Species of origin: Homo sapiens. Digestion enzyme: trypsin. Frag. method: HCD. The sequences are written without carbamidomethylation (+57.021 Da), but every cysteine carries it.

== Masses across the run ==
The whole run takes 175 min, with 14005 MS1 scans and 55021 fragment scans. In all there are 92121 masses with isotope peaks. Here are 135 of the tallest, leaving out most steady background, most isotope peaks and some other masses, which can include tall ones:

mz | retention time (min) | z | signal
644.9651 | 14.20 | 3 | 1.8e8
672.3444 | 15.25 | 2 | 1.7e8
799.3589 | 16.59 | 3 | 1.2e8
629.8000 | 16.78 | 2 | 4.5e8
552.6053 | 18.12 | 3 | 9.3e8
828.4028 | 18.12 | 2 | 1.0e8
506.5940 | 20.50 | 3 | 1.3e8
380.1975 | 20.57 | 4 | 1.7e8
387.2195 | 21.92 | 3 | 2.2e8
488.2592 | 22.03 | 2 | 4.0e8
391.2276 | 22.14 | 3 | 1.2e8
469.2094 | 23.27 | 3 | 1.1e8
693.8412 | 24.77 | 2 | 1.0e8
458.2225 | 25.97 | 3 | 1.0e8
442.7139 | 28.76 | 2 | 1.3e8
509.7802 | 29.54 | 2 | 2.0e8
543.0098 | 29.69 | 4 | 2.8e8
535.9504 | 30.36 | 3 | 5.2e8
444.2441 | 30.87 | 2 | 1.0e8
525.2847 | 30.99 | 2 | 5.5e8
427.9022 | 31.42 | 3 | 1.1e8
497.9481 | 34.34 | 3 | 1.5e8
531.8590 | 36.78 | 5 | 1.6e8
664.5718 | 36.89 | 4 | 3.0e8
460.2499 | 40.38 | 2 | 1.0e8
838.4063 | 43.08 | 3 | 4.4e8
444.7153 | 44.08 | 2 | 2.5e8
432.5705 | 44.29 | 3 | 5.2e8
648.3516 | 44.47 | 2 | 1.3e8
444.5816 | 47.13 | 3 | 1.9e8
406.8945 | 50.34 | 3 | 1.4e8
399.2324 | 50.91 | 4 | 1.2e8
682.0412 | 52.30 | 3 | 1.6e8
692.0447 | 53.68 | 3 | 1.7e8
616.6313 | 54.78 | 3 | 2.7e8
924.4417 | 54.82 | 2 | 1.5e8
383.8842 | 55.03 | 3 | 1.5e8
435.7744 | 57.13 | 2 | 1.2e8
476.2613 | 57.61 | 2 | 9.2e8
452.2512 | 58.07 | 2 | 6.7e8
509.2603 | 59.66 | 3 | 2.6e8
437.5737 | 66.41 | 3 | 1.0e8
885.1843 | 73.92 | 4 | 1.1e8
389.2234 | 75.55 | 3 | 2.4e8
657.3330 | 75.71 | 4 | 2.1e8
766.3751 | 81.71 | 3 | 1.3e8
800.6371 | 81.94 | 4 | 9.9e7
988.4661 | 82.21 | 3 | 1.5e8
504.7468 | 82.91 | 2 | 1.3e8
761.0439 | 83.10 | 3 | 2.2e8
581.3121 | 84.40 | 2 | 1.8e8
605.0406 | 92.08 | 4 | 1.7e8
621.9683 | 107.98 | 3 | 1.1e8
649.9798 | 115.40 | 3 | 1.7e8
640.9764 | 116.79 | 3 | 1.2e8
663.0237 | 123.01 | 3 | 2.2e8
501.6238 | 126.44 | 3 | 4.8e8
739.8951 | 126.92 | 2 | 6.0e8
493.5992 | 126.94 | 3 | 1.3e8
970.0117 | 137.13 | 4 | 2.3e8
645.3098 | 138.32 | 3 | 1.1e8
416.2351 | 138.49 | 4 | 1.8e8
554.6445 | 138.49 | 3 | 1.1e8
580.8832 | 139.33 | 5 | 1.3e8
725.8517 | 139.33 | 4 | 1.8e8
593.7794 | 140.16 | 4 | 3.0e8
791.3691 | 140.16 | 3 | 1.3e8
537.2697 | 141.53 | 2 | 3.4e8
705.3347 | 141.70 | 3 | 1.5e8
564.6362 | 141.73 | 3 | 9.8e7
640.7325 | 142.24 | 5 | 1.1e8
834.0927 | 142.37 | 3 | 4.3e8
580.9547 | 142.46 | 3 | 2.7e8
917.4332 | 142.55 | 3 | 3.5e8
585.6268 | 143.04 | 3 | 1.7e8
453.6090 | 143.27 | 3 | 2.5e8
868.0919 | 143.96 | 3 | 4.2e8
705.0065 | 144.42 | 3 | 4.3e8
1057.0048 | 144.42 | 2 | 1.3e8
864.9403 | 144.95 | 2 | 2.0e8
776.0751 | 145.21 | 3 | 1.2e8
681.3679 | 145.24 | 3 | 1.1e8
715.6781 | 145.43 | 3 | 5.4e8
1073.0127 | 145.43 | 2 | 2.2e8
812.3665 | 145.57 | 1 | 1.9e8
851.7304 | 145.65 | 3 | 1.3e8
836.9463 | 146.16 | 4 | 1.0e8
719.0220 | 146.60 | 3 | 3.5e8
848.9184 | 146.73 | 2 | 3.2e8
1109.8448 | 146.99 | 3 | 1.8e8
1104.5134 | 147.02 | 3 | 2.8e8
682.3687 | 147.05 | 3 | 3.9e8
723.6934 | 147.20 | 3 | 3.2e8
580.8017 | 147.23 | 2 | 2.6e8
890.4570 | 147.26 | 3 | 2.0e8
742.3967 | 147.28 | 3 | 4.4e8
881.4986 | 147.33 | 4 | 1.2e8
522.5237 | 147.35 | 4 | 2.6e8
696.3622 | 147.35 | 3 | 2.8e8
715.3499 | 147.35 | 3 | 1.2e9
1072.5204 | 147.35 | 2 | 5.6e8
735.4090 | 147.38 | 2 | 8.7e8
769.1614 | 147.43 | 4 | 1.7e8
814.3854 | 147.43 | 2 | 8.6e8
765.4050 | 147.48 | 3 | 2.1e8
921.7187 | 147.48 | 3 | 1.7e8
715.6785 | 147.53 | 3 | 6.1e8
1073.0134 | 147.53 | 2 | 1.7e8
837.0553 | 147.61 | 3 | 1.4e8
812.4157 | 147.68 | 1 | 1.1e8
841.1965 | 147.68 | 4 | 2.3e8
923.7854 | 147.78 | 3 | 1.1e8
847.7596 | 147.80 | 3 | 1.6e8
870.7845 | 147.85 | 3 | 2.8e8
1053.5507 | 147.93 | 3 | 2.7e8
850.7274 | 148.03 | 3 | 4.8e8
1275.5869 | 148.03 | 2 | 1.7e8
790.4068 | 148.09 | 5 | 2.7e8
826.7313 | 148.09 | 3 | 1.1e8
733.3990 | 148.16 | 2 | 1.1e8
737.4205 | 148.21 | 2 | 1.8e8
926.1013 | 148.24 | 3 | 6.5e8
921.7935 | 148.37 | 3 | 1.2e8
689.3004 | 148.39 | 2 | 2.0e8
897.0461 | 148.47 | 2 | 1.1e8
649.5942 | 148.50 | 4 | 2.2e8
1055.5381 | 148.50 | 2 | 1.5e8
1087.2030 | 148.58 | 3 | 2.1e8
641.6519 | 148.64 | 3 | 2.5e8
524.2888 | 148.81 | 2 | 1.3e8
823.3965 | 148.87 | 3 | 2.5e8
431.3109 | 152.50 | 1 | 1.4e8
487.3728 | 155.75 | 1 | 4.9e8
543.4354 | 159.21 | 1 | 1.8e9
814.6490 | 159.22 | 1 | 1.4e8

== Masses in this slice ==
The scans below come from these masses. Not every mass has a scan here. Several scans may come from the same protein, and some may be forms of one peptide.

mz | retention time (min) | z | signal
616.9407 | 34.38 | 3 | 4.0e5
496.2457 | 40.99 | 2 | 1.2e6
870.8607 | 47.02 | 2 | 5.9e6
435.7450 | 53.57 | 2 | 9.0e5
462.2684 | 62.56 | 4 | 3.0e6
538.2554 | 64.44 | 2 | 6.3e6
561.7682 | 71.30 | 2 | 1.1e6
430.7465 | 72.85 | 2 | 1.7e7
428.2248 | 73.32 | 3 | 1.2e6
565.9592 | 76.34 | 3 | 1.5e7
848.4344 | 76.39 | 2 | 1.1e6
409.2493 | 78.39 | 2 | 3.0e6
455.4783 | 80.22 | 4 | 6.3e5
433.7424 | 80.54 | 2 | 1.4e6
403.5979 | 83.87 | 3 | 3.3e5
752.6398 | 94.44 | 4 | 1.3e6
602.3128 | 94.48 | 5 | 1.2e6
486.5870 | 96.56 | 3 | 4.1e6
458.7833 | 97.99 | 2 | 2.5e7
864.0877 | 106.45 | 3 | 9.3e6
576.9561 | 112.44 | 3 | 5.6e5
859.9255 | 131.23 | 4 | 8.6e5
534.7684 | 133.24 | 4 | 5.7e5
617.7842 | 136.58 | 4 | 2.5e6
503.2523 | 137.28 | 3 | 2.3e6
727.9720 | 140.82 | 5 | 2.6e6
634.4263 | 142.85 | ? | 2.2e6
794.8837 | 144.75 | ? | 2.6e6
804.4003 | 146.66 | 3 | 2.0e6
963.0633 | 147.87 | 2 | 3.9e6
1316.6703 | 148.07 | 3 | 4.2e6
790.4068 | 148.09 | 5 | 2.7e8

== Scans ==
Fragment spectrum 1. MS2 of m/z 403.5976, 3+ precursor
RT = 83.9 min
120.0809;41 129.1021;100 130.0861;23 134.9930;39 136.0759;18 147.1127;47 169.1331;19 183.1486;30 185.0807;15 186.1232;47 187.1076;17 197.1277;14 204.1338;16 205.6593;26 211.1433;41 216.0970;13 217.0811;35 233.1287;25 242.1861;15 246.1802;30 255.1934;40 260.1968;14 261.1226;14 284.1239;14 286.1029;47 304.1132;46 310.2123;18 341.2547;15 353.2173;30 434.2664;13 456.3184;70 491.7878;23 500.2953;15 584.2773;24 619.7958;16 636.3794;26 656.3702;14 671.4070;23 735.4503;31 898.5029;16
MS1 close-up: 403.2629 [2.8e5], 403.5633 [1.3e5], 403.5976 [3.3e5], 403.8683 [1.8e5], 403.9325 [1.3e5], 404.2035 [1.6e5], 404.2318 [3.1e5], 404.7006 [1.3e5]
What each peak is: 129.1021 -> y1-H2O | 130.0861 -> y1-NH3 | 147.1127 -> y1 | 211.1433 -> b4-NH3++ | 242.1861 -> b2 | 246.1802 -> y2 | 310.2123 -> PIV internal | 341.2547 -> b3 | 434.2664 -> y8++ | 456.3184 -> y4 | 671.4070 -> y6
Candidates, best first:
- IKVPVSQPIVK at M+1: 0.99

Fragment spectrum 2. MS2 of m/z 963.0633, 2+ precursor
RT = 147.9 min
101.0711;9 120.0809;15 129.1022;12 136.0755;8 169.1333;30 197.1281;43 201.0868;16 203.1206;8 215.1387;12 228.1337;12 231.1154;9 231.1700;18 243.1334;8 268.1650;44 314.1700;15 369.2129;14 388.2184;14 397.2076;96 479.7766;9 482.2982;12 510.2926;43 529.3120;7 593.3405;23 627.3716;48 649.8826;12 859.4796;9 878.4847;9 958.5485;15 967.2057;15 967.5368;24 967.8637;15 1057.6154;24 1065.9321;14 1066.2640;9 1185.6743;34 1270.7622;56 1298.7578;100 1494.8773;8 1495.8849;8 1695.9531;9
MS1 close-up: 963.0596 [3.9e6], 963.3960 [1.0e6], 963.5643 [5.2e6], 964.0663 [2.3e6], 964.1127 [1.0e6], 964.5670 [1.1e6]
What each peak is: 101.0711 -> immonium Q | 120.0809 -> immonium F | 231.1154 -> b2-H2O | 231.1700 -> y2 | 268.1650 -> PVA internal | 314.1700 -> AEI internal | 397.2076 -> PVAE internal | 479.7766 -> b9++ | 510.2926 -> PVAEI internal | 529.3120 -> b10++ | 593.3405 -> b11++ | 627.3716 -> y6 | 649.8826 -> b12++ | 859.4796 -> b8 | 958.5485 -> b9 | 1057.6154 -> b10 | 1185.6743 -> b11 | 1270.7622 -> a12 | 1298.7578 -> b12 | 1494.8773 -> b14 | 1495.8849 -> b14 iso1
Candidates, best first:
- FTVVRAGQVVQIPVAEIV: 0.90

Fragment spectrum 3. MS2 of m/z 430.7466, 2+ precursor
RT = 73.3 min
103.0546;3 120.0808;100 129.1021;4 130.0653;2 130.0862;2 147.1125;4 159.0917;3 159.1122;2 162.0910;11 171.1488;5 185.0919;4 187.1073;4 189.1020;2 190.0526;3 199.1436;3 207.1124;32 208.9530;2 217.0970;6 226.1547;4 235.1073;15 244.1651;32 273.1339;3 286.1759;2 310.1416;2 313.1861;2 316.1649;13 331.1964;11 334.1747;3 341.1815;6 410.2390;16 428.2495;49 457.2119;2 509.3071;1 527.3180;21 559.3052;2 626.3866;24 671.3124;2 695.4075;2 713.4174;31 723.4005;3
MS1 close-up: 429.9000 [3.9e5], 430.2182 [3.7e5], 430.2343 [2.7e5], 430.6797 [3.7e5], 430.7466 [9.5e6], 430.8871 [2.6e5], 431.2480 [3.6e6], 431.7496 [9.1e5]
What each peak is: 120.0808 -> immonium F | 129.1021 -> y1-H2O | 130.0862 -> y1-NH3 | 147.1125 -> y1 | 159.1122 -> SV-CO internal | 171.1488 -> VV-CO internal | 185.0919 -> PS internal | 187.1073 -> SV internal | 199.1436 -> VV internal | 207.1124 -> a2 | 217.0970 -> b2-H2O | 226.1547 -> y2-H2O | 235.1073 -> b2 | 244.1651 -> y2 | 286.1759 -> SVV internal | 313.1861 -> y3-H2O | 316.1649 -> b3-H2O | 331.1964 -> y3 | 334.1747 -> b3 | 410.2390 -> y4-H2O | 428.2495 -> y4 | 509.3071 -> y5-H2O | 527.3180 -> y5 | 626.3866 -> y6 | 695.4075 -> y7-H2O | 713.4174 -> y7
Candidates, best first:
- FSVVPSPK: 0.99

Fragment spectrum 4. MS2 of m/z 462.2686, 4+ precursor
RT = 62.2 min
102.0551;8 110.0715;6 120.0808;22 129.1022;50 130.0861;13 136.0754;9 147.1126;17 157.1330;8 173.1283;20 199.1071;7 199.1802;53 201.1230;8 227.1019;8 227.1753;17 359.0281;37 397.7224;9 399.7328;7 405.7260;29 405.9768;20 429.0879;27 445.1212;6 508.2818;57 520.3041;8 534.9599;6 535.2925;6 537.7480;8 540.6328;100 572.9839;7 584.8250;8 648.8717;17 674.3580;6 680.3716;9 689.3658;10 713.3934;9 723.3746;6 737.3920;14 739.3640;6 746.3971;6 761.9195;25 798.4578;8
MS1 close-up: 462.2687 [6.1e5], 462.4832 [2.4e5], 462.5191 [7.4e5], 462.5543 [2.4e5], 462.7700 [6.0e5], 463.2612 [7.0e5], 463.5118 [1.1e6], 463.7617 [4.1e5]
What each peak is: 102.0551 -> immonium E | 129.1022 -> y1-H2O | 130.0861 -> y1-NH3 | 147.1126 -> y1 | 199.1071 -> PE-CO internal | 199.1802 -> a2 | 227.1019 -> PE internal | 227.1753 -> b2 | 399.7328 -> y7++ | 405.7260 -> y15++++ | 405.9768 -> y15++++ iso1 | 508.2818 -> y14+++ | 520.3041 -> y10++ | 540.6328 -> y15+++ | 584.8250 -> y11++ | 648.8717 -> y12++ | 713.3934 -> y13++ | 761.9195 -> y14++ | 798.4578 -> y7
Candidates, best first:
- ILPPEKEGALPRQVGNK: 0.99

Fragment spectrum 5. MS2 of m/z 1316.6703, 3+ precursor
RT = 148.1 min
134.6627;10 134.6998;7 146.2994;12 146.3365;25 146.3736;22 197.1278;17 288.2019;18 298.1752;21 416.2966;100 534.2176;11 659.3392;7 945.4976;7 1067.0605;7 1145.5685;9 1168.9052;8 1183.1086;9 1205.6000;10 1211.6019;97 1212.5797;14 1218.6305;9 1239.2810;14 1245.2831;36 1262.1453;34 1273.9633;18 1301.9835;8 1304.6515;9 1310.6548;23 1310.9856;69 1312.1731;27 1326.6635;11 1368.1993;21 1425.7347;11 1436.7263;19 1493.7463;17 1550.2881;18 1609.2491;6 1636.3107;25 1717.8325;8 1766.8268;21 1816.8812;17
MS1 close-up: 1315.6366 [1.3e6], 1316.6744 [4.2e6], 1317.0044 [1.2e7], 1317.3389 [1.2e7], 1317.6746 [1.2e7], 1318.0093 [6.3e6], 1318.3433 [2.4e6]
What each peak is: 197.1278 -> b2-H2O | 298.1752 -> b3-H2O | 416.2966 -> y3 | 534.2176 -> PTYGD internal | 659.3392 -> b6-H2O | 945.4976 -> y16++ | 1067.0605 -> y19++ | 1183.1086 -> y21++ | 1211.6019 -> y33+++ | 1218.6305 -> y22++ | 1262.1453 -> y23++ | 1310.6548 -> parent-H2O+++ | 1310.9856 -> parent-NH3+++ | 1326.6635 -> b12 | 1368.1993 -> y25++ | 1425.7347 -> b13 | 1436.7263 -> y26++ | 1493.7463 -> y27++ | 1550.2881 -> y28++ | 1636.3107 -> y30++
Candidates, best first:
- LTTPTYGDLNHLVSATMSGVTTCLRFPGQLNADLRK: 0.90

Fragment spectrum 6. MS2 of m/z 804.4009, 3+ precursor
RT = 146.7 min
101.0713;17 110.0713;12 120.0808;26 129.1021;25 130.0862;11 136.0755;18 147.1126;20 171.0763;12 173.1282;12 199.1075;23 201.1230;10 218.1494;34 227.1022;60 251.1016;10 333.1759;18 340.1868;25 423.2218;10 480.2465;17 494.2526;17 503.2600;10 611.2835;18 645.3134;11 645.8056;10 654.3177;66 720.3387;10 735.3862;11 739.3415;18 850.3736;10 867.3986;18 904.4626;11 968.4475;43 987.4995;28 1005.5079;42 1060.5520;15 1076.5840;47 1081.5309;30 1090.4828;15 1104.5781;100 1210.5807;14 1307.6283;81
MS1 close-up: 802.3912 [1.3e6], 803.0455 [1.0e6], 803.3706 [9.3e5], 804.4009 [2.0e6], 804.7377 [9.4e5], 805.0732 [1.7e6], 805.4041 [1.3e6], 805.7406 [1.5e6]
What each peak is: 101.0713 -> immonium Q | 120.0808 -> immonium F | 129.1021 -> y1-H2O | 130.0862 -> y1-NH3 | 136.0755 -> immonium Y | 147.1126 -> y1 | 199.1075 -> PE-CO internal | 201.1230 -> y2-NH3 | 218.1494 -> y2 | 227.1022 -> PE internal | 333.1759 -> y3 | 340.1868 -> PEL internal | 480.2465 -> y4 | 494.2526 -> b9-H2O++ | 503.2600 -> b9++ | 611.2835 -> y5 | 645.3134 -> y11-H2O++ | 645.8056 -> y11-NH3++ | 654.3177 -> y11++ | 720.3387 -> b6 | 739.3415 -> y6 | 850.3736 -> y7-NH3 | 867.3986 -> y7 | 904.4626 -> b8 | 968.4475 -> y8 | 987.4995 -> b9-H2O | 1005.5079 -> b9 | 1076.5840 -> a10 | 1081.5309 -> y9 | 1104.5781 -> b10 | 1210.5807 -> y10 | 1307.6283 -> y11
Candidates, best first:
- GSQQYRALTVPELTQQMFDAK: 0.99

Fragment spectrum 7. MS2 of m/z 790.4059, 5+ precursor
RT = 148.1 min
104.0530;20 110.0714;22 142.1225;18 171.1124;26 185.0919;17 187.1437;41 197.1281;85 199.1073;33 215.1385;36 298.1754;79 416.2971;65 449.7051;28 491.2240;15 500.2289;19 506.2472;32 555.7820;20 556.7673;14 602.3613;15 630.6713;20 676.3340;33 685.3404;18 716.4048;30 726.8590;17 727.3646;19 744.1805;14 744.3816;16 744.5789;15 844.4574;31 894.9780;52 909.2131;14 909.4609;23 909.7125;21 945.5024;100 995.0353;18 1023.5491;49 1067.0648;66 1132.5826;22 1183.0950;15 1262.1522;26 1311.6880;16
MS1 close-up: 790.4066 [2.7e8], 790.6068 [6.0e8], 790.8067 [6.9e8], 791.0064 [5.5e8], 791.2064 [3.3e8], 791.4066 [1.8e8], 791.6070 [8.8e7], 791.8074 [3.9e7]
The same neutral mass as scan 5, in a different charge state and at about the same time. Recurring here: that scan's y3, y16++, y19++ and y23++.
What each peak is: 104.0530 -> immonium M | 110.0714 -> immonium H | 171.1124 -> TP-CO internal | 187.1437 -> a2 | 197.1281 -> b2-H2O | 199.1073 -> TP internal | 215.1385 -> b2 | 298.1754 -> b3-H2O | 416.2971 -> y3 | 602.3613 -> y5 | 630.6713 -> y16+++ | 716.4048 -> y6 | 844.4574 -> y14++ | 894.9780 -> y15++ | 945.5024 -> y16++ | 995.0353 -> y17++ | 1023.5491 -> y18++ | 1067.0648 -> y19++ | 1132.5826 -> y20++ | 1262.1522 -> y23++ | 1311.6880 -> y24++
Candidates, best first:
- LTTPTYGDLNHLVSATMSGVTTCLRFPGQLNADLRK: 0.90

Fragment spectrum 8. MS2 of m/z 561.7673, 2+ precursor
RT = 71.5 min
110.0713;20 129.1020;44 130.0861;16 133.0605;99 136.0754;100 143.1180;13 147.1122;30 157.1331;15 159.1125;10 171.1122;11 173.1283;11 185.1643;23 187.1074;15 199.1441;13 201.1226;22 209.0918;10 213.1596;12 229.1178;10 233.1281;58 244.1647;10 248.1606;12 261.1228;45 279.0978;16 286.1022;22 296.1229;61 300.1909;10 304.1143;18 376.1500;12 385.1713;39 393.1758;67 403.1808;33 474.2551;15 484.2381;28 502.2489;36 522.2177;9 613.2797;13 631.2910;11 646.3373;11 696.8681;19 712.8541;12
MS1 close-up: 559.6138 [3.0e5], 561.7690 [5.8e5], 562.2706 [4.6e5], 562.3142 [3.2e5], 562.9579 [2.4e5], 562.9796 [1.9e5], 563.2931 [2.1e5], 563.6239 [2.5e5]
What each peak is: 133.0605 -> y1 | 136.0754 -> immonium Y | 159.1125 -> a2 | 173.1283 -> TV-CO internal | 187.1074 -> b2 | 199.1441 -> VV internal | 201.1226 -> TV internal | 229.1178 -> VE internal | 233.1281 -> PY-CO internal | 261.1228 -> PY internal | 279.0978 -> y2-NH3 | 286.1022 -> SDT-H2O internal | 296.1229 -> y2 | 300.1909 -> TVV internal | 304.1143 -> SDT internal | 376.1500 -> y3-NH3 | 385.1713 -> b4-H2O | 393.1758 -> y3 | 403.1808 -> b4 | 474.2551 -> a5 | 484.2381 -> b5-H2O | 502.2489 -> b5 | 522.2177 -> y4
Candidates, best first:
- VSDTVVEPYN: 0.99

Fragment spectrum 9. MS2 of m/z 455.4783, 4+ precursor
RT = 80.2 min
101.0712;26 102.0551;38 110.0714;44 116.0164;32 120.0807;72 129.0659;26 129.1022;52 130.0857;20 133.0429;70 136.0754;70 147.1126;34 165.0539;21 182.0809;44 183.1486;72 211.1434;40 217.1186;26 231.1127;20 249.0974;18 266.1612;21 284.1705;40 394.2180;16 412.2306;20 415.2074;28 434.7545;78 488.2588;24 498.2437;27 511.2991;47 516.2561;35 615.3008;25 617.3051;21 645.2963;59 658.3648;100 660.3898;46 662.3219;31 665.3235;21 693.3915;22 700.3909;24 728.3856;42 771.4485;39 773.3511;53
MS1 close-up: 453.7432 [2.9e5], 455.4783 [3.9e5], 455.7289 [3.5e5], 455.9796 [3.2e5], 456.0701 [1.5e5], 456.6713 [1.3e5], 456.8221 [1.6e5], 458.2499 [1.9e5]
What each peak is: 101.0712 -> immonium Q | 102.0551 -> a1 | 110.0714 -> immonium H | 120.0807 -> immonium F | 129.1022 -> y1-H2O | 130.0857 -> y1-NH3 | 133.0429 -> immonium C(cam) | 147.1126 -> y1 | 183.1486 -> PL-CO internal | 211.1434 -> PL internal | 266.1612 -> y2-H2O | 284.1705 -> y2 | 394.2180 -> y3-H2O | 412.2306 -> y3 | 415.2074 -> b3-H2O | 434.7545 -> y7++ | 511.2991 -> y4 | 516.2561 -> b4-H2O | 645.2963 -> b5-H2O | 658.3648 -> y5 | 771.4485 -> y6 | 773.3511 -> b6-H2O
Candidates, best first:
- EFRTEQCPLFVQHK: 0.99

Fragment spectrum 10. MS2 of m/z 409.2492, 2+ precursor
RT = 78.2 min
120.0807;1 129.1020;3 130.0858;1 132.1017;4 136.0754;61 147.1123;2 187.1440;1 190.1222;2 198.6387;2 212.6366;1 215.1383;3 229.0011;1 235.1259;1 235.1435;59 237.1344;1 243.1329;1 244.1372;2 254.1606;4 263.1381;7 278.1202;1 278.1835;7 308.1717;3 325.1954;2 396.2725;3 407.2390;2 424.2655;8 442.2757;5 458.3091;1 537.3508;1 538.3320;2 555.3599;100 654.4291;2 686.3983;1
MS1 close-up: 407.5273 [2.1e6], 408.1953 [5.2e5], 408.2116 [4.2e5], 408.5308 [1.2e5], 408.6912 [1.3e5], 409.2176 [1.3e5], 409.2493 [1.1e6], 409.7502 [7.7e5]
What each peak is: 132.1017 -> y1 | 136.0754 -> immonium Y | 235.1435 -> a2 | 254.1606 -> PR internal | 263.1381 -> b2 | 278.1835 -> y5++ | 325.1954 -> PRA internal | 424.2655 -> VPRA internal | 458.3091 -> y4 | 538.3320 -> y5-NH3 | 555.3599 -> y5 | 654.4291 -> y6 | 686.3983 -> b6
Candidates, best first:
- YVPRAVL: 0.90

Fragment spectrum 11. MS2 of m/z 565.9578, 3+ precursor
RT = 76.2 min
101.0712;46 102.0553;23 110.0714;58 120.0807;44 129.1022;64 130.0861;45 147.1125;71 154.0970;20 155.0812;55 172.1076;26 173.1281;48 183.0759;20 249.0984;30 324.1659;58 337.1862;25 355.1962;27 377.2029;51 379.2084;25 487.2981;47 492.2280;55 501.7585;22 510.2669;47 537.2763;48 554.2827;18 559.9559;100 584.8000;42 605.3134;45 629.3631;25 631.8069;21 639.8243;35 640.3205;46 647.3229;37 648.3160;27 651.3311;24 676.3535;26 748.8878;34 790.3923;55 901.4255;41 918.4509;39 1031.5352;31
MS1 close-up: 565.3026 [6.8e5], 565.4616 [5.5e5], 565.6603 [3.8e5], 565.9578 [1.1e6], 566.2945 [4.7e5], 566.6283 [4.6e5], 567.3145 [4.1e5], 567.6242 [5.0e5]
What each peak is: 101.0712 -> a1 | 102.0553 -> immonium E | 110.0714 -> immonium H | 129.1022 -> y1-H2O | 130.0861 -> y1-NH3 | 147.1125 -> y1 | 172.1076 -> a2 | 183.0759 -> b2-NH3 | 324.1659 -> b6-H2O++ | 377.2029 -> y3 | 379.2084 -> IQH internal | 492.2280 -> y4 | 501.7585 -> b9-H2O++ | 510.2669 -> b5-H2O | 537.2763 -> b10-H2O++ | 559.9559 -> parent-H2O+++ | 584.8000 -> y10++ | 605.3134 -> y5 | 639.8243 -> y11-H2O++ | 640.3205 -> y11-NH3++ | 647.3229 -> b6-H2O | 651.3311 -> b12-H2O++ | 676.3535 -> y6 | 748.8878 -> y13++ | 790.3923 -> y7 | 901.4255 -> y8-NH3 | 918.4509 -> y8 | 1031.5352 -> y9
Candidates, best first:
- QASIQHIQNAIDTEK: 0.99

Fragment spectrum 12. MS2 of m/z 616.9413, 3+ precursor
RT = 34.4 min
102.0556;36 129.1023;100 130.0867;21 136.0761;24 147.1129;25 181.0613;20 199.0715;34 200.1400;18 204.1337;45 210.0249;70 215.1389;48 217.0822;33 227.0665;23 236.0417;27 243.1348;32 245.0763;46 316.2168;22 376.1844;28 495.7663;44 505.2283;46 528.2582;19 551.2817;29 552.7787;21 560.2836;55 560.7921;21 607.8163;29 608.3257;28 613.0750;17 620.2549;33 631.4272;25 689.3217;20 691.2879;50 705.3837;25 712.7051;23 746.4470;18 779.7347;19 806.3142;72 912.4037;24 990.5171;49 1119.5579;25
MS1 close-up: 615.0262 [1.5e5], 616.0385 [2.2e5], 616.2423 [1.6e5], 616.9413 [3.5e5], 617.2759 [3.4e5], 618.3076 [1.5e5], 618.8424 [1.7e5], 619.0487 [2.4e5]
What each peak is: 102.0556 -> a1 | 129.1023 -> y1-H2O | 130.0867 -> y1-NH3 | 147.1129 -> y1 | 204.1337 -> y2 | 217.0822 -> a2 | 227.0665 -> b2-H2O | 245.0763 -> b2 | 376.1844 -> y4 | 505.2283 -> y5 | 620.2549 -> y6 | 689.3217 -> y13++ | 691.2879 -> y7 | 806.3142 -> y8 | 912.4037 -> b8-H2O
Candidates, best first:
- EDLNSKENLDADEGDGK: 0.99

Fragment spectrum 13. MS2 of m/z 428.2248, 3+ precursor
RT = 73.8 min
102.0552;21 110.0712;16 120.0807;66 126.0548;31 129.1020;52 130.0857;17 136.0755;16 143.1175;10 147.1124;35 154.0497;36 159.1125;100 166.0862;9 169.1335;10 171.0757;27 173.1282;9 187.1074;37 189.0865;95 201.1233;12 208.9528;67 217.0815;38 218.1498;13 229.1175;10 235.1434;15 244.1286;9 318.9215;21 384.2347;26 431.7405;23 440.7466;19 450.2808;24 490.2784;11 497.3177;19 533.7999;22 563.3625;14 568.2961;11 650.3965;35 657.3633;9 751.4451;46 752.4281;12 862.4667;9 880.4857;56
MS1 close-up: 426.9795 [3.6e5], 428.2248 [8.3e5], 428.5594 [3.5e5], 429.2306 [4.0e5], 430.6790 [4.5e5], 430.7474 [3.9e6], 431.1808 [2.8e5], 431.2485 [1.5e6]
What each peak is: 102.0552 -> immonium E | 120.0807 -> immonium F | 129.1020 -> y1-H2O | 130.0857 -> y1-NH3 | 147.1124 -> y1 | 159.1125 -> SV-CO internal | 173.1282 -> SL-CO internal | 187.1074 -> SV internal | 189.0865 -> a2 | 201.1233 -> SL internal | 217.0815 -> b2 | 229.1175 -> VE internal | 431.7405 -> y7-H2O++ | 440.7466 -> y7++ | 450.2808 -> y3 | 490.2784 -> y8++ | 533.7999 -> y9++ | 563.3625 -> y4 | 650.3965 -> y5 | 751.4451 -> y6 | 880.4857 -> y7
Candidates, best first:
- SESVETSLFRK: 0.99

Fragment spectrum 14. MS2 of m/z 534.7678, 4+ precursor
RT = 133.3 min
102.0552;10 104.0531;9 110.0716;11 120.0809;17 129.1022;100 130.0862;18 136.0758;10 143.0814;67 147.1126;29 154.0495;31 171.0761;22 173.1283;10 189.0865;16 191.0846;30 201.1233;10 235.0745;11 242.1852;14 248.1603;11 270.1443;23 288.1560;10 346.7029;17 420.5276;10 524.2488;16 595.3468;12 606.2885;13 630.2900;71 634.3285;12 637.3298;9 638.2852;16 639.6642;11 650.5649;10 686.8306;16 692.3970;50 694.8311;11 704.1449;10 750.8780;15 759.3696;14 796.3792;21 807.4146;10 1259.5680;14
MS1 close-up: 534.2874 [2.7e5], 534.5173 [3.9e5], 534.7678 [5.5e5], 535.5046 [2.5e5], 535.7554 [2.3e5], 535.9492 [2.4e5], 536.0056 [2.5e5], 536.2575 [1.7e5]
What each peak is: 102.0552 -> immonium E | 104.0531 -> immonium M | 120.0809 -> immonium F | 129.1022 -> y1-H2O | 130.0862 -> y1-NH3 | 136.0758 -> immonium Y | 147.1126 -> y1 | 171.0761 -> b2-CH4SO | 235.0745 -> b2 | 270.1443 -> STV-H2O internal | 288.1560 -> STV internal | 420.5276 -> y10+++ | 524.2488 -> y8++ | 630.2900 -> y10++ | 634.3285 -> y16+++ | 686.8306 -> y11++ | 750.8780 -> y12++ | 807.4146 -> y13++ | 1259.5680 -> y10
Candidates, best first:
- SM(+15.99)STVIKLPDESFRMYSK at M+1: 0.90

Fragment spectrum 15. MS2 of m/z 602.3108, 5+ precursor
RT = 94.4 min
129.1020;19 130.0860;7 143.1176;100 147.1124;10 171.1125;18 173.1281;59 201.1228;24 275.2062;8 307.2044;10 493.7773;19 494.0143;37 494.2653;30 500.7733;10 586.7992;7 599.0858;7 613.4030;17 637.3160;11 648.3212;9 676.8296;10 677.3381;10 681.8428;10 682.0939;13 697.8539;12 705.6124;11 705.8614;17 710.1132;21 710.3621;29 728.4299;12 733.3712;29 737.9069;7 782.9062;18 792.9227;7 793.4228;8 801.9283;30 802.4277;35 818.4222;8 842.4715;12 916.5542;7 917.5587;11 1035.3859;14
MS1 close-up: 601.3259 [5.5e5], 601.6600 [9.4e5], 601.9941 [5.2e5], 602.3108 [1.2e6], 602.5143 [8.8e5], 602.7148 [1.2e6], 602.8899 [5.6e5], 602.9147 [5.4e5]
What each peak is: 129.1020 -> y1-H2O | 130.0860 -> y1-NH3 | 143.1176 -> a2 | 147.1124 -> y1 | 171.1125 -> b2 | 275.2062 -> y2 | 307.2044 -> y6++ | 500.7733 -> y10++ | 586.7992 -> y12++ | 613.4030 -> y6 | 637.3160 -> y13++ | 728.4299 -> y7 | 733.3712 -> b13++ | 782.9062 -> b14++ | 818.4222 -> b15++ | 842.4715 -> y8
Candidates, best first:
- GIIDSTHTEQRQVVAVTGDGTNDGPALKK: 0.90

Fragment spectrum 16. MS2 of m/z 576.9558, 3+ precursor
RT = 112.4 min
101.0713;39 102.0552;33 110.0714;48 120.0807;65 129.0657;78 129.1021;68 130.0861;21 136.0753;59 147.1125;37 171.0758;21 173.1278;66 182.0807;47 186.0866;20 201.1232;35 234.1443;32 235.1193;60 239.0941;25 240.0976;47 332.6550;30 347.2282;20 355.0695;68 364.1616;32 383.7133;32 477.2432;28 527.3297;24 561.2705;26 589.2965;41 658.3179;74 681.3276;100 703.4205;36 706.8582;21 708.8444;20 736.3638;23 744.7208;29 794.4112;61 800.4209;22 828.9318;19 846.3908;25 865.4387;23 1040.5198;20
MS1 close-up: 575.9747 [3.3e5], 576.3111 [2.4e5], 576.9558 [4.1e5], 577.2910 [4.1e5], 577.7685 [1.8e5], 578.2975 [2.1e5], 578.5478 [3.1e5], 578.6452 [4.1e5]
What each peak is: 101.0713 -> immonium Q | 102.0552 -> a1 | 110.0714 -> immonium H | 136.0753 -> immonium Y | 182.0807 -> y1 | 240.0976 -> b2-H2O | 364.1616 -> PHE internal | 477.2432 -> b9-NH3++ | 561.2705 -> y4 | 658.3179 -> y5 | 681.3276 -> b6-H2O | 708.8444 -> b13-H2O++ | 794.4112 -> b7-H2O | 800.4209 -> y14++ | 846.3908 -> y7 | 865.4387 -> b8-H2O
Candidates, best first:
- EQGLRDIASTPHELY: 0.90

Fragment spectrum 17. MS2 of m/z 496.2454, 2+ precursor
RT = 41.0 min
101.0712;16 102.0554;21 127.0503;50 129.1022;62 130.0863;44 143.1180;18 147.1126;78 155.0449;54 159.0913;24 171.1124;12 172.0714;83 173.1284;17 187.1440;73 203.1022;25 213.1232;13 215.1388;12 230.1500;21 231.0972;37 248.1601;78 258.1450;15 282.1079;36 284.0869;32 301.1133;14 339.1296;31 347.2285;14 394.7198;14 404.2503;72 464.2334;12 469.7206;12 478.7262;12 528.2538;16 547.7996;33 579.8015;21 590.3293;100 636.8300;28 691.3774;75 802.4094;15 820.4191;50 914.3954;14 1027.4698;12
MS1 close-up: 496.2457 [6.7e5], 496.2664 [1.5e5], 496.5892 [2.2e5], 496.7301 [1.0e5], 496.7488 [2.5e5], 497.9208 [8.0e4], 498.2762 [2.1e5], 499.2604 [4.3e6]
What each peak is: 102.0554 -> immonium E | 129.1022 -> y1-H2O | 130.0863 -> y1-NH3 | 147.1126 -> y1 | 155.0449 -> b2-NH3 | 159.0913 -> immonium W | 172.0714 -> b2 | 203.1022 -> ET-CO internal | 230.1500 -> y2-H2O | 231.0972 -> ET internal | 248.1601 -> y2 | 258.1450 -> GVT internal | 284.0869 -> b3-NH3 | 301.1133 -> b3 | 347.2285 -> y3 | 404.2503 -> y4 | 590.3293 -> y5 | 691.3774 -> y6 | 802.4094 -> y7-H2O | 820.4191 -> y7
Candidates, best first:
- GNETWGVTK: 0.99

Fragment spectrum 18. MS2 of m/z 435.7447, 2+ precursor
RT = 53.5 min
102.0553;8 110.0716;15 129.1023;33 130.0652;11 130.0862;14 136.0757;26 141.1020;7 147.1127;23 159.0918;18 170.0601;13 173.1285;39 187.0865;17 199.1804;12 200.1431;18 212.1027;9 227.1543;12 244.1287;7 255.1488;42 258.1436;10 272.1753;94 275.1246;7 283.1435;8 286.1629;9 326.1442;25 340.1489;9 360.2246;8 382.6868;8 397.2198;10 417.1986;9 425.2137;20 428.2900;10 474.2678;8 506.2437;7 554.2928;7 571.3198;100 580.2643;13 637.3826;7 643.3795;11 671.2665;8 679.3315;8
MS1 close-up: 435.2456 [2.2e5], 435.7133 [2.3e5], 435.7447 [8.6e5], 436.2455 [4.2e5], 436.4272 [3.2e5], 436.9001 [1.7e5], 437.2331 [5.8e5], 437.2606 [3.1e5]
What each peak is: 129.1023 -> y1-H2O | 130.0862 -> y1-NH3 | 147.1127 -> y1 | 159.0918 -> immonium W | 212.1027 -> PN internal | 272.1753 -> a2 | 286.1629 -> y5++ | 326.1442 -> PNN internal | 360.2246 -> y3 | 397.2198 -> b3 | 425.2137 -> PNNV internal | 474.2678 -> y4 | 554.2928 -> y5-NH3 | 571.3198 -> y5
Candidates, best first:
- WIPNNVK: 0.50
- WLPNNVK: 0.50

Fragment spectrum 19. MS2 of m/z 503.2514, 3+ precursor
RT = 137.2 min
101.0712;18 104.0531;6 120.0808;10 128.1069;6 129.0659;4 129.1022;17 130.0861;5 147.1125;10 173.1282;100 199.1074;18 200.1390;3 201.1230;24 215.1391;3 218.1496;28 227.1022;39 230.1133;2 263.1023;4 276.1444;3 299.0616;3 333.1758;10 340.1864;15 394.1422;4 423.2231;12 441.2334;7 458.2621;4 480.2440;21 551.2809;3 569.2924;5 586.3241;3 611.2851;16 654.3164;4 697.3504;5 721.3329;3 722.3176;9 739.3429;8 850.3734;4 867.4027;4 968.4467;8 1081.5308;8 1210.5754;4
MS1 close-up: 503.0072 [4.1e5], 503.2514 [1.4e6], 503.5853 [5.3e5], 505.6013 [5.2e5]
Compared with scan 6, this peptide measures about 903.45 Da lighter. Recurring here: scan 6's y4, y5, y6, y7, y8, y9, y10 and y11++. Moved by the same mass: scan 6's b10 to 201.1230 (b2 here).
What each peak is: 101.0712 -> immonium Q | 104.0531 -> immonium M | 120.0808 -> immonium F | 129.1022 -> y1-H2O | 130.0861 -> y1-NH3 | 147.1125 -> y1 | 173.1282 -> a2 | 199.1074 -> PE-CO internal | 200.1390 -> y2-H2O | 201.1230 -> b2 | 215.1391 -> LT internal | 218.1496 -> y2 | 227.1022 -> PE internal | 230.1133 -> TQ internal | 263.1023 -> FD internal | 333.1758 -> y3 | 340.1864 -> PEL internal | 394.1422 -> MFD internal | 441.2334 -> PELT internal | 480.2440 -> y4 | 569.2924 -> PELTQ internal | 611.2851 -> y5 | 654.3164 -> y11++ | 697.3504 -> PELTQQ internal | 721.3329 -> y6-H2O | 722.3176 -> y6-NH3 | 739.3429 -> y6 | 850.3734 -> y7-NH3 | 867.4027 -> y7 | 968.4467 -> y8 | 1081.5308 -> y9 | 1210.5754 -> y10
Candidates, best first:
- TVPELTQQMFDAK: 0.99

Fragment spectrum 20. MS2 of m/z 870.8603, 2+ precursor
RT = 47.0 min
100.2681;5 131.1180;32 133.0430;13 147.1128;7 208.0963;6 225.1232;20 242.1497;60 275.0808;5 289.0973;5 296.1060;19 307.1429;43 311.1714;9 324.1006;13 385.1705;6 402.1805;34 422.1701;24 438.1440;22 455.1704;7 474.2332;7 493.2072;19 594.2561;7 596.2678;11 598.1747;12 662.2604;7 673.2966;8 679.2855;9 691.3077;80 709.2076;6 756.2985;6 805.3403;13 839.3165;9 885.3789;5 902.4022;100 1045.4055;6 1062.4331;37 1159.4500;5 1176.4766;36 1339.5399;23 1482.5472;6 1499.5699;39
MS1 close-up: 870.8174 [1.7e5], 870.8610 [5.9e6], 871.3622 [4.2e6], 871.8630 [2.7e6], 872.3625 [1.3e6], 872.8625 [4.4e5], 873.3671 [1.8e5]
What each peak is: none made
Candidates, best first: no reliable match

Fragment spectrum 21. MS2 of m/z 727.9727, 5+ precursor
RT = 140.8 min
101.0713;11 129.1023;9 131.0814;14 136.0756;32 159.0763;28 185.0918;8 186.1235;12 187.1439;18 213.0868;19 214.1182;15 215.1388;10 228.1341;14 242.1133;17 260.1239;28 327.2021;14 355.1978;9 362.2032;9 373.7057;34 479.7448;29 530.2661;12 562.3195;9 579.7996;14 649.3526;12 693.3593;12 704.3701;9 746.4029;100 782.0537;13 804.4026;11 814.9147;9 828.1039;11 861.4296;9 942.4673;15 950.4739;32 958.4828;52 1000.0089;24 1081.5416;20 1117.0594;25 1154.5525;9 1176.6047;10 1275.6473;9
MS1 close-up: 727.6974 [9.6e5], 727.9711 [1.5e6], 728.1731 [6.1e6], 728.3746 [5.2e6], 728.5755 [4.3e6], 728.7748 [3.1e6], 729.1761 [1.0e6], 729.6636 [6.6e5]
What each peak is: 101.0713 -> immonium Q | 129.1023 -> y1-H2O | 131.0814 -> a2 | 136.0756 -> immonium Y | 159.0763 -> b2 | 185.0918 -> PS internal | 187.1439 -> TL-CO internal | 213.0868 -> PD internal | 215.1388 -> TL internal | 228.1341 -> VQ internal | 242.1133 -> b3-H2O | 260.1239 -> b3 | 327.2021 -> VVQ internal | 355.1978 -> b4-H2O | 362.2032 -> y3 | 373.7057 -> y7++ | 479.7448 -> y9++ | 530.2661 -> b10-H2O++ | 562.3195 -> y5 | 579.7996 -> b11-H2O++ | 649.3526 -> y6 | 693.3593 -> b13-H2O++ | 746.4029 -> y7 | 814.9147 -> y14++ | 861.4296 -> y8 | 950.4739 -> y17++ | 958.4828 -> y9 | 1000.0089 -> y18++ | 1081.5416 -> y19++ | 1117.0594 -> y20++ | 1176.6047 -> b11
Candidates, best first:
- TGTLTTNRMTVVQAYVGDVHYKEIPDPSSINTK: 0.99

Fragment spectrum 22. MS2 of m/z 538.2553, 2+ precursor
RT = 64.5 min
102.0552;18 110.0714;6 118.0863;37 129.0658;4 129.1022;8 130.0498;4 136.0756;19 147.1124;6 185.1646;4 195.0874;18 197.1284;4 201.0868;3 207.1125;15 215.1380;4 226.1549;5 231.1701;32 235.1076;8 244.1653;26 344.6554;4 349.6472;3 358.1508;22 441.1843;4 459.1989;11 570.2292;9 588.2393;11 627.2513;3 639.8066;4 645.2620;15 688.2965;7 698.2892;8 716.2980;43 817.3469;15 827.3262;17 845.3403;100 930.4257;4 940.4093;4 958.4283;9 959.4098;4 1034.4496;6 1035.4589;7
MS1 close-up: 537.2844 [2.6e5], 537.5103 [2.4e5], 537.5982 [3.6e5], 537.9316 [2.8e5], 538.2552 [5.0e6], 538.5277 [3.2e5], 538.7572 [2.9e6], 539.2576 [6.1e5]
What each peak is: 102.0552 -> immonium E | 110.0714 -> immonium H | 118.0863 -> y1 | 129.0658 -> GA internal | 136.0756 -> immonium Y | 195.0874 -> b2 | 201.0868 -> AE internal | 231.1701 -> y2 | 349.6472 -> b7-H2O++ | 358.1508 -> b3 | 441.1843 -> b4-H2O | 459.1989 -> b4 | 570.2292 -> b5-H2O | 588.2393 -> b5 | 627.2513 -> b6-H2O | 645.2620 -> b6 | 698.2892 -> b7-H2O | 716.2980 -> b7 | 817.3469 -> a8 | 827.3262 -> b8-H2O | 845.3403 -> b8 | 930.4257 -> a9 | 940.4093 -> b9-H2O | 958.4283 -> b9
Candidates, best first:
- GHYTEGAELV: 0.99

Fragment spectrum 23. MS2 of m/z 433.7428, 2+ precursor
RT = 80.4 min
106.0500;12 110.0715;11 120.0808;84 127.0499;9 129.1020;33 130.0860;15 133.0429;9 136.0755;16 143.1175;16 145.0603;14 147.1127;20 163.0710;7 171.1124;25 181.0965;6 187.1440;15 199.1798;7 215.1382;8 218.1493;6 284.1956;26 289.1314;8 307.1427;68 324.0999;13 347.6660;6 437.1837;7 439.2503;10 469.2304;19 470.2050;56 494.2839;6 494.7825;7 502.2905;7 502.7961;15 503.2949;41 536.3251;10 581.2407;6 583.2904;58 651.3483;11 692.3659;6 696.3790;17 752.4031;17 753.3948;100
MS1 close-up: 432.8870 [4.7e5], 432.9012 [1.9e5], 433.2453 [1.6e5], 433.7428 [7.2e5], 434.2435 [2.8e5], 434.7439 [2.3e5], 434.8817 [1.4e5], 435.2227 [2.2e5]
What each peak is: 129.1020 -> y1-H2O | 130.0860 -> y1-NH3 | 133.0429 -> immonium C(cam) | 136.0755 -> immonium Y | 143.1175 -> a2 | 147.1127 -> y1 | 171.1124 -> b2 | 284.1956 -> b3 | 289.1314 -> y2-H2O | 307.1427 -> y2 | 324.0999 -> YC internal | 437.1837 -> LYC internal | 470.2050 -> y3 | 583.2904 -> y4 | 696.3790 -> y5 | 753.3948 -> y6
Candidates, best first:
- IGILYCK: 0.99

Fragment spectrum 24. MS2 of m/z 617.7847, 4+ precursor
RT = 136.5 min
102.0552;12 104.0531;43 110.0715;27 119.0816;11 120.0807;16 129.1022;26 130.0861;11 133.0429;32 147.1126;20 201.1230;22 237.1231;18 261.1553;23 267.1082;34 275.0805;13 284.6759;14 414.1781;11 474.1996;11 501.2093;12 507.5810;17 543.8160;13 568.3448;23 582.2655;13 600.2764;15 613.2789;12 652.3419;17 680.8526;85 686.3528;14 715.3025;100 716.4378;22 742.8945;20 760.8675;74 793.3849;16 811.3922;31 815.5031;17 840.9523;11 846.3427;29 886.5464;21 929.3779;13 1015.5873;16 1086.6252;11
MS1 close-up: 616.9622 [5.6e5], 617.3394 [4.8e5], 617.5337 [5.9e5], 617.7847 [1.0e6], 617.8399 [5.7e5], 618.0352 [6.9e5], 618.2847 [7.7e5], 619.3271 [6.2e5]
What each peak is: 102.0552 -> immonium E | 104.0531 -> immonium M | 110.0715 -> immonium H | 120.0807 -> immonium F | 129.1022 -> y1-H2O | 130.0861 -> y1-NH3 | 133.0429 -> immonium C(cam) | 147.1126 -> y1 | 261.1553 -> y2 | 267.1082 -> b2 | 275.0805 -> CGG internal | 414.1781 -> b3 | 474.1996 -> b8++ | 501.2093 -> b4 | 507.5810 -> y14+++ | 543.8160 -> y10++ | 582.2655 -> b5-H2O | 600.2764 -> b5 | 613.2789 -> parent-NH3++++ | 652.3419 -> y12++ | 680.8526 -> y13++ | 715.3025 -> b6 | 716.4378 -> y6 | 760.8675 -> y14++ | 811.3922 -> y15++ | 815.5031 -> y7 | 846.3427 -> b7 | 886.5464 -> y8 | 929.3779 -> b8-H2O | 1015.5873 -> y9 | 1086.6252 -> y10
Candidates, best first:
- HEFSVDMTCGGCAEAVSRVLNK at M+1: 0.99

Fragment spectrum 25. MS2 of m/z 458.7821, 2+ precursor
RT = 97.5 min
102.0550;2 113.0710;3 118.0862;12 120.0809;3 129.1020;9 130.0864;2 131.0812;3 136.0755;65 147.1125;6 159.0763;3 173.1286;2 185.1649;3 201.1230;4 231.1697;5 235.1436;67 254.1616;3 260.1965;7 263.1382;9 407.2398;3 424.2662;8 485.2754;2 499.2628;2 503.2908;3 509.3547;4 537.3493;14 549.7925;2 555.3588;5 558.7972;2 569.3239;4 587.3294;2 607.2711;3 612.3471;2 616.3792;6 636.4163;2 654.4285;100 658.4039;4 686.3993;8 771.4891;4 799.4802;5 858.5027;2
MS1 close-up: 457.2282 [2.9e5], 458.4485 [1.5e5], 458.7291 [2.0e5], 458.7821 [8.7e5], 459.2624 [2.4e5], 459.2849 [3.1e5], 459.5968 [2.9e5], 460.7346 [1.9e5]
Relative to scan 10, the neutral mass is about 99.07 Da heavier. Recurring here: that scan's b2 and b6. Moved by the same mass: scan 10's y1 to 231.1697 (y2 here), y5 to 654.4285 (y6 here).
What each peak is: 118.0862 -> y1 | 136.0755 -> immonium Y | 231.1697 -> y2 | 235.1436 -> a2 | 254.1616 -> PR internal | 263.1382 -> b2 | 424.2662 -> VPRA internal | 499.2628 -> b4-NH3 | 537.3493 -> PRAVL internal | 569.3239 -> b5-H2O | 587.3294 -> b5 | 654.4285 -> y6 | 658.4039 -> a6 | 686.3993 -> b6 | 771.4891 -> a7 | 799.4802 -> b7
Candidates, best first:
- YVPRAVLV: 0.90

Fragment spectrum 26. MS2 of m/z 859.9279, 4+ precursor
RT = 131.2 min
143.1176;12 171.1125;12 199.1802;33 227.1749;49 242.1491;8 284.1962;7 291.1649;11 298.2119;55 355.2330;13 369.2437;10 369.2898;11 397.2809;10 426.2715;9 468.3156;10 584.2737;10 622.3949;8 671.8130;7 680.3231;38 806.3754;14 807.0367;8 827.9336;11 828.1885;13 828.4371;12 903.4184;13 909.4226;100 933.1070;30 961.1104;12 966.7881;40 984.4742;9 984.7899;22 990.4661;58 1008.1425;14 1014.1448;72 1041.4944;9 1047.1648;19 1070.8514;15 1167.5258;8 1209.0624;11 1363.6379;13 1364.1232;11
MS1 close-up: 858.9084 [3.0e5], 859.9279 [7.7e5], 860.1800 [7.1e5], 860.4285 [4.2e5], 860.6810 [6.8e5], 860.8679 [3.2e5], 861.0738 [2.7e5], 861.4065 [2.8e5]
What each peak is: 143.1176 -> AV-CO internal | 171.1125 -> AV internal | 199.1802 -> a2 | 227.1749 -> b2 | 242.1491 -> AVA internal | 284.1962 -> LAV internal | 291.1649 -> y3 | 298.2119 -> b3 | 355.2330 -> LAVA internal | 397.2809 -> b4 | 468.3156 -> b5 | 622.3949 -> b7-H2O | 671.8130 -> y12-NH3++ | 680.3231 -> y12++ | 806.3754 -> y21+++ | 909.4226 -> y24+++ | 933.1070 -> y25+++ | 966.7881 -> y26+++ | 990.4661 -> y27+++ | 1014.1448 -> y28+++ | 1047.1648 -> y29+++ | 1070.8514 -> y30+++ | 1209.0624 -> y21++ | 1363.6379 -> y24++
Candidates, best first:
- LLAVAATAPPDAPNREEVFDERAANFENHSGK: 0.90

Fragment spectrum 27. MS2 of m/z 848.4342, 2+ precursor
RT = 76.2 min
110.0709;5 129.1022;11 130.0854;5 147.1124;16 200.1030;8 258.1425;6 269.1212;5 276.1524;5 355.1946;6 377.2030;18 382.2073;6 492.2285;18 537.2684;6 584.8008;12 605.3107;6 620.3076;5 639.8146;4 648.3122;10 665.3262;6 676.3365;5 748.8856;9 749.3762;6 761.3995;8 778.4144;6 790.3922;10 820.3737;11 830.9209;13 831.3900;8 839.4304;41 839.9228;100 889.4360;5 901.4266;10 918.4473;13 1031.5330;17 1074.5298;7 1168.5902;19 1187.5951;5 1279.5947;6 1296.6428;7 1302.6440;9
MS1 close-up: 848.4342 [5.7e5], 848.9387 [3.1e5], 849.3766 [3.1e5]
Same neutral mass as scan 11, at another charge and at about the same time. The peaks in common include that scan's y3, y4, y5, y7, y8, y9, y10++ and y13++.
What each peak is: 110.0709 -> immonium H | 129.1022 -> y1-H2O | 130.0854 -> y1-NH3 | 147.1124 -> y1 | 200.1030 -> b2 | 258.1425 -> y2-H2O | 269.1212 -> b3-H2O | 276.1524 -> y2 | 377.2030 -> y3 | 382.2073 -> b4-H2O | 492.2285 -> y4 | 537.2684 -> b10-H2O++ | 584.8008 -> y10++ | 605.3107 -> y5 | 639.8146 -> y11-H2O++ | 648.3122 -> b6-NH3 | 665.3262 -> b6 | 748.8856 -> y13++ | 761.3995 -> b7-NH3 | 778.4144 -> b7 | 790.3922 -> y7 | 839.4304 -> parent-H2O++ | 839.9228 -> parent-NH3++ | 901.4266 -> y8-NH3 | 918.4473 -> y8 | 1031.5330 -> y9 | 1074.5298 -> b10-NH3 | 1168.5902 -> y10 | 1296.6428 -> y11 | 1302.6440 -> b12-NH3
Candidates, best first:
- QASIQHIQNAIDTEK: 0.99

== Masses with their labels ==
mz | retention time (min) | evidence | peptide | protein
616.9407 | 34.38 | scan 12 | EDLNSKENLDADEGDGK | SIPA1L2
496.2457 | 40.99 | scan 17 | GNETWGVTK | CALR
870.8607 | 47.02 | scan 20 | unassigned | -
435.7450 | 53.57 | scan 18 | WIPNNVK (I or L uncertain) | TUBB4B (or a close relative)
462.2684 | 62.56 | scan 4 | ILPPEKEGALPRQVGNK | ATP2B2 (or a close relative)
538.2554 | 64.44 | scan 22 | GHYTEGAELV | TUBB4B (or a close relative)
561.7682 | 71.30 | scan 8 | VSDTVVEPYN | TUBB4B (or a close relative)
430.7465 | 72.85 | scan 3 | FSVVPSPK | TUBB4B (or a close relative)
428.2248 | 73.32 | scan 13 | SESVETSLFRK | SIPA1L2
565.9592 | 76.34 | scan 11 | QASIQHIQNAIDTEK | ATP5PB
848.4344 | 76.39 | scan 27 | QASIQHIQNAIDTEK | ATP5PB
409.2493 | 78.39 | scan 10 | YVPRAVL | TUBB4B (or a close relative)
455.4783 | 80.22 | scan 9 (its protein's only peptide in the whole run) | EFRTEQCPLFVQHK | UNK (rests on one peptide)
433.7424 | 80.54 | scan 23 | IGILYCK | SIPA1L2
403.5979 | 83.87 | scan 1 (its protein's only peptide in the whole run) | IKVPVSQPIVK at M+1 | PPP2R5C (rests on one peptide)
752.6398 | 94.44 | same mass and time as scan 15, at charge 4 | GIIDSTHTEQRQVVAVTGDGTNDGPALKK | ATP2B2
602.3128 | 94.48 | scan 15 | GIIDSTHTEQRQVVAVTGDGTNDGPALKK | ATP2B2
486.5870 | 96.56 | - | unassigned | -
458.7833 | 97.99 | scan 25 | YVPRAVLV | TUBB4B (or a close relative)
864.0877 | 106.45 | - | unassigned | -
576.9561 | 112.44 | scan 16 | EQGLRDIASTPHELY | COL6A2
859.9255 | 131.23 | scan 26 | LLAVAATAPPDAPNREEVFDERAANFENHSGK | VCL
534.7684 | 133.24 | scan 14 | SM(+15.99)STVIKLPDESFRMYSK at M+1 | ATP2B2
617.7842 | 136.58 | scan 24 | HEFSVDMTCGGCAEAVSRVLNK at M+1 | ATOX1
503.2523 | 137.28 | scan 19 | TVPELTQQMFDAK | TUBB4B (or a close relative)
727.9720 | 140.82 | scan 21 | TGTLTTNRMTVVQAYVGDVHYKEIPDPSSINTK | ATP2B2
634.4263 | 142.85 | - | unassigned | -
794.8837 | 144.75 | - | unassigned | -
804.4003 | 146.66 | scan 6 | GSQQYRALTVPELTQQMFDAK | TUBB4B (or a close relative)
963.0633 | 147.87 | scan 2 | FTVVRAGQVVQIPVAEIV | ATP2B2
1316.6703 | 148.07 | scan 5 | LTTPTYGDLNHLVSATMSGVTTCLRFPGQLNADLRK | TUBB4B (or a close relative)
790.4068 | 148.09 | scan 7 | LTTPTYGDLNHLVSATMSGVTTCLRFPGQLNADLRK | TUBB4B (or a close relative)

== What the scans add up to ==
- Scans 2, 4, 14, 15 and 21: 5 peptides of Plasma membrane calcium-transporting ATPase 2 (ATP2B2, Q01814). These scans cover residues 192-209, 501-533, 552-568, 608-625 and 802-830 of its 1243 residues. 1 of the peptides could also come from a close relative.
- Scans 3, 5, 6, 7, 8, 10, 18, 19, 22 and 25: 9 peptides of Tubulin beta-4B chain (TUBB4B, P68371). These scans cover residues 59-66, 104-113, 167-184, 217-252, 277-297 and 344-350 of its 445 residues. Each could also come from a close relative.
- Scans 12, 13 and 23: 3 peptides of Signal-induced proliferation-associated 1-like protein 2 (SIPA1L2, Q9P2F8). These scans cover residues 284-294, 385-401 and 609-615 of its 1722 residues.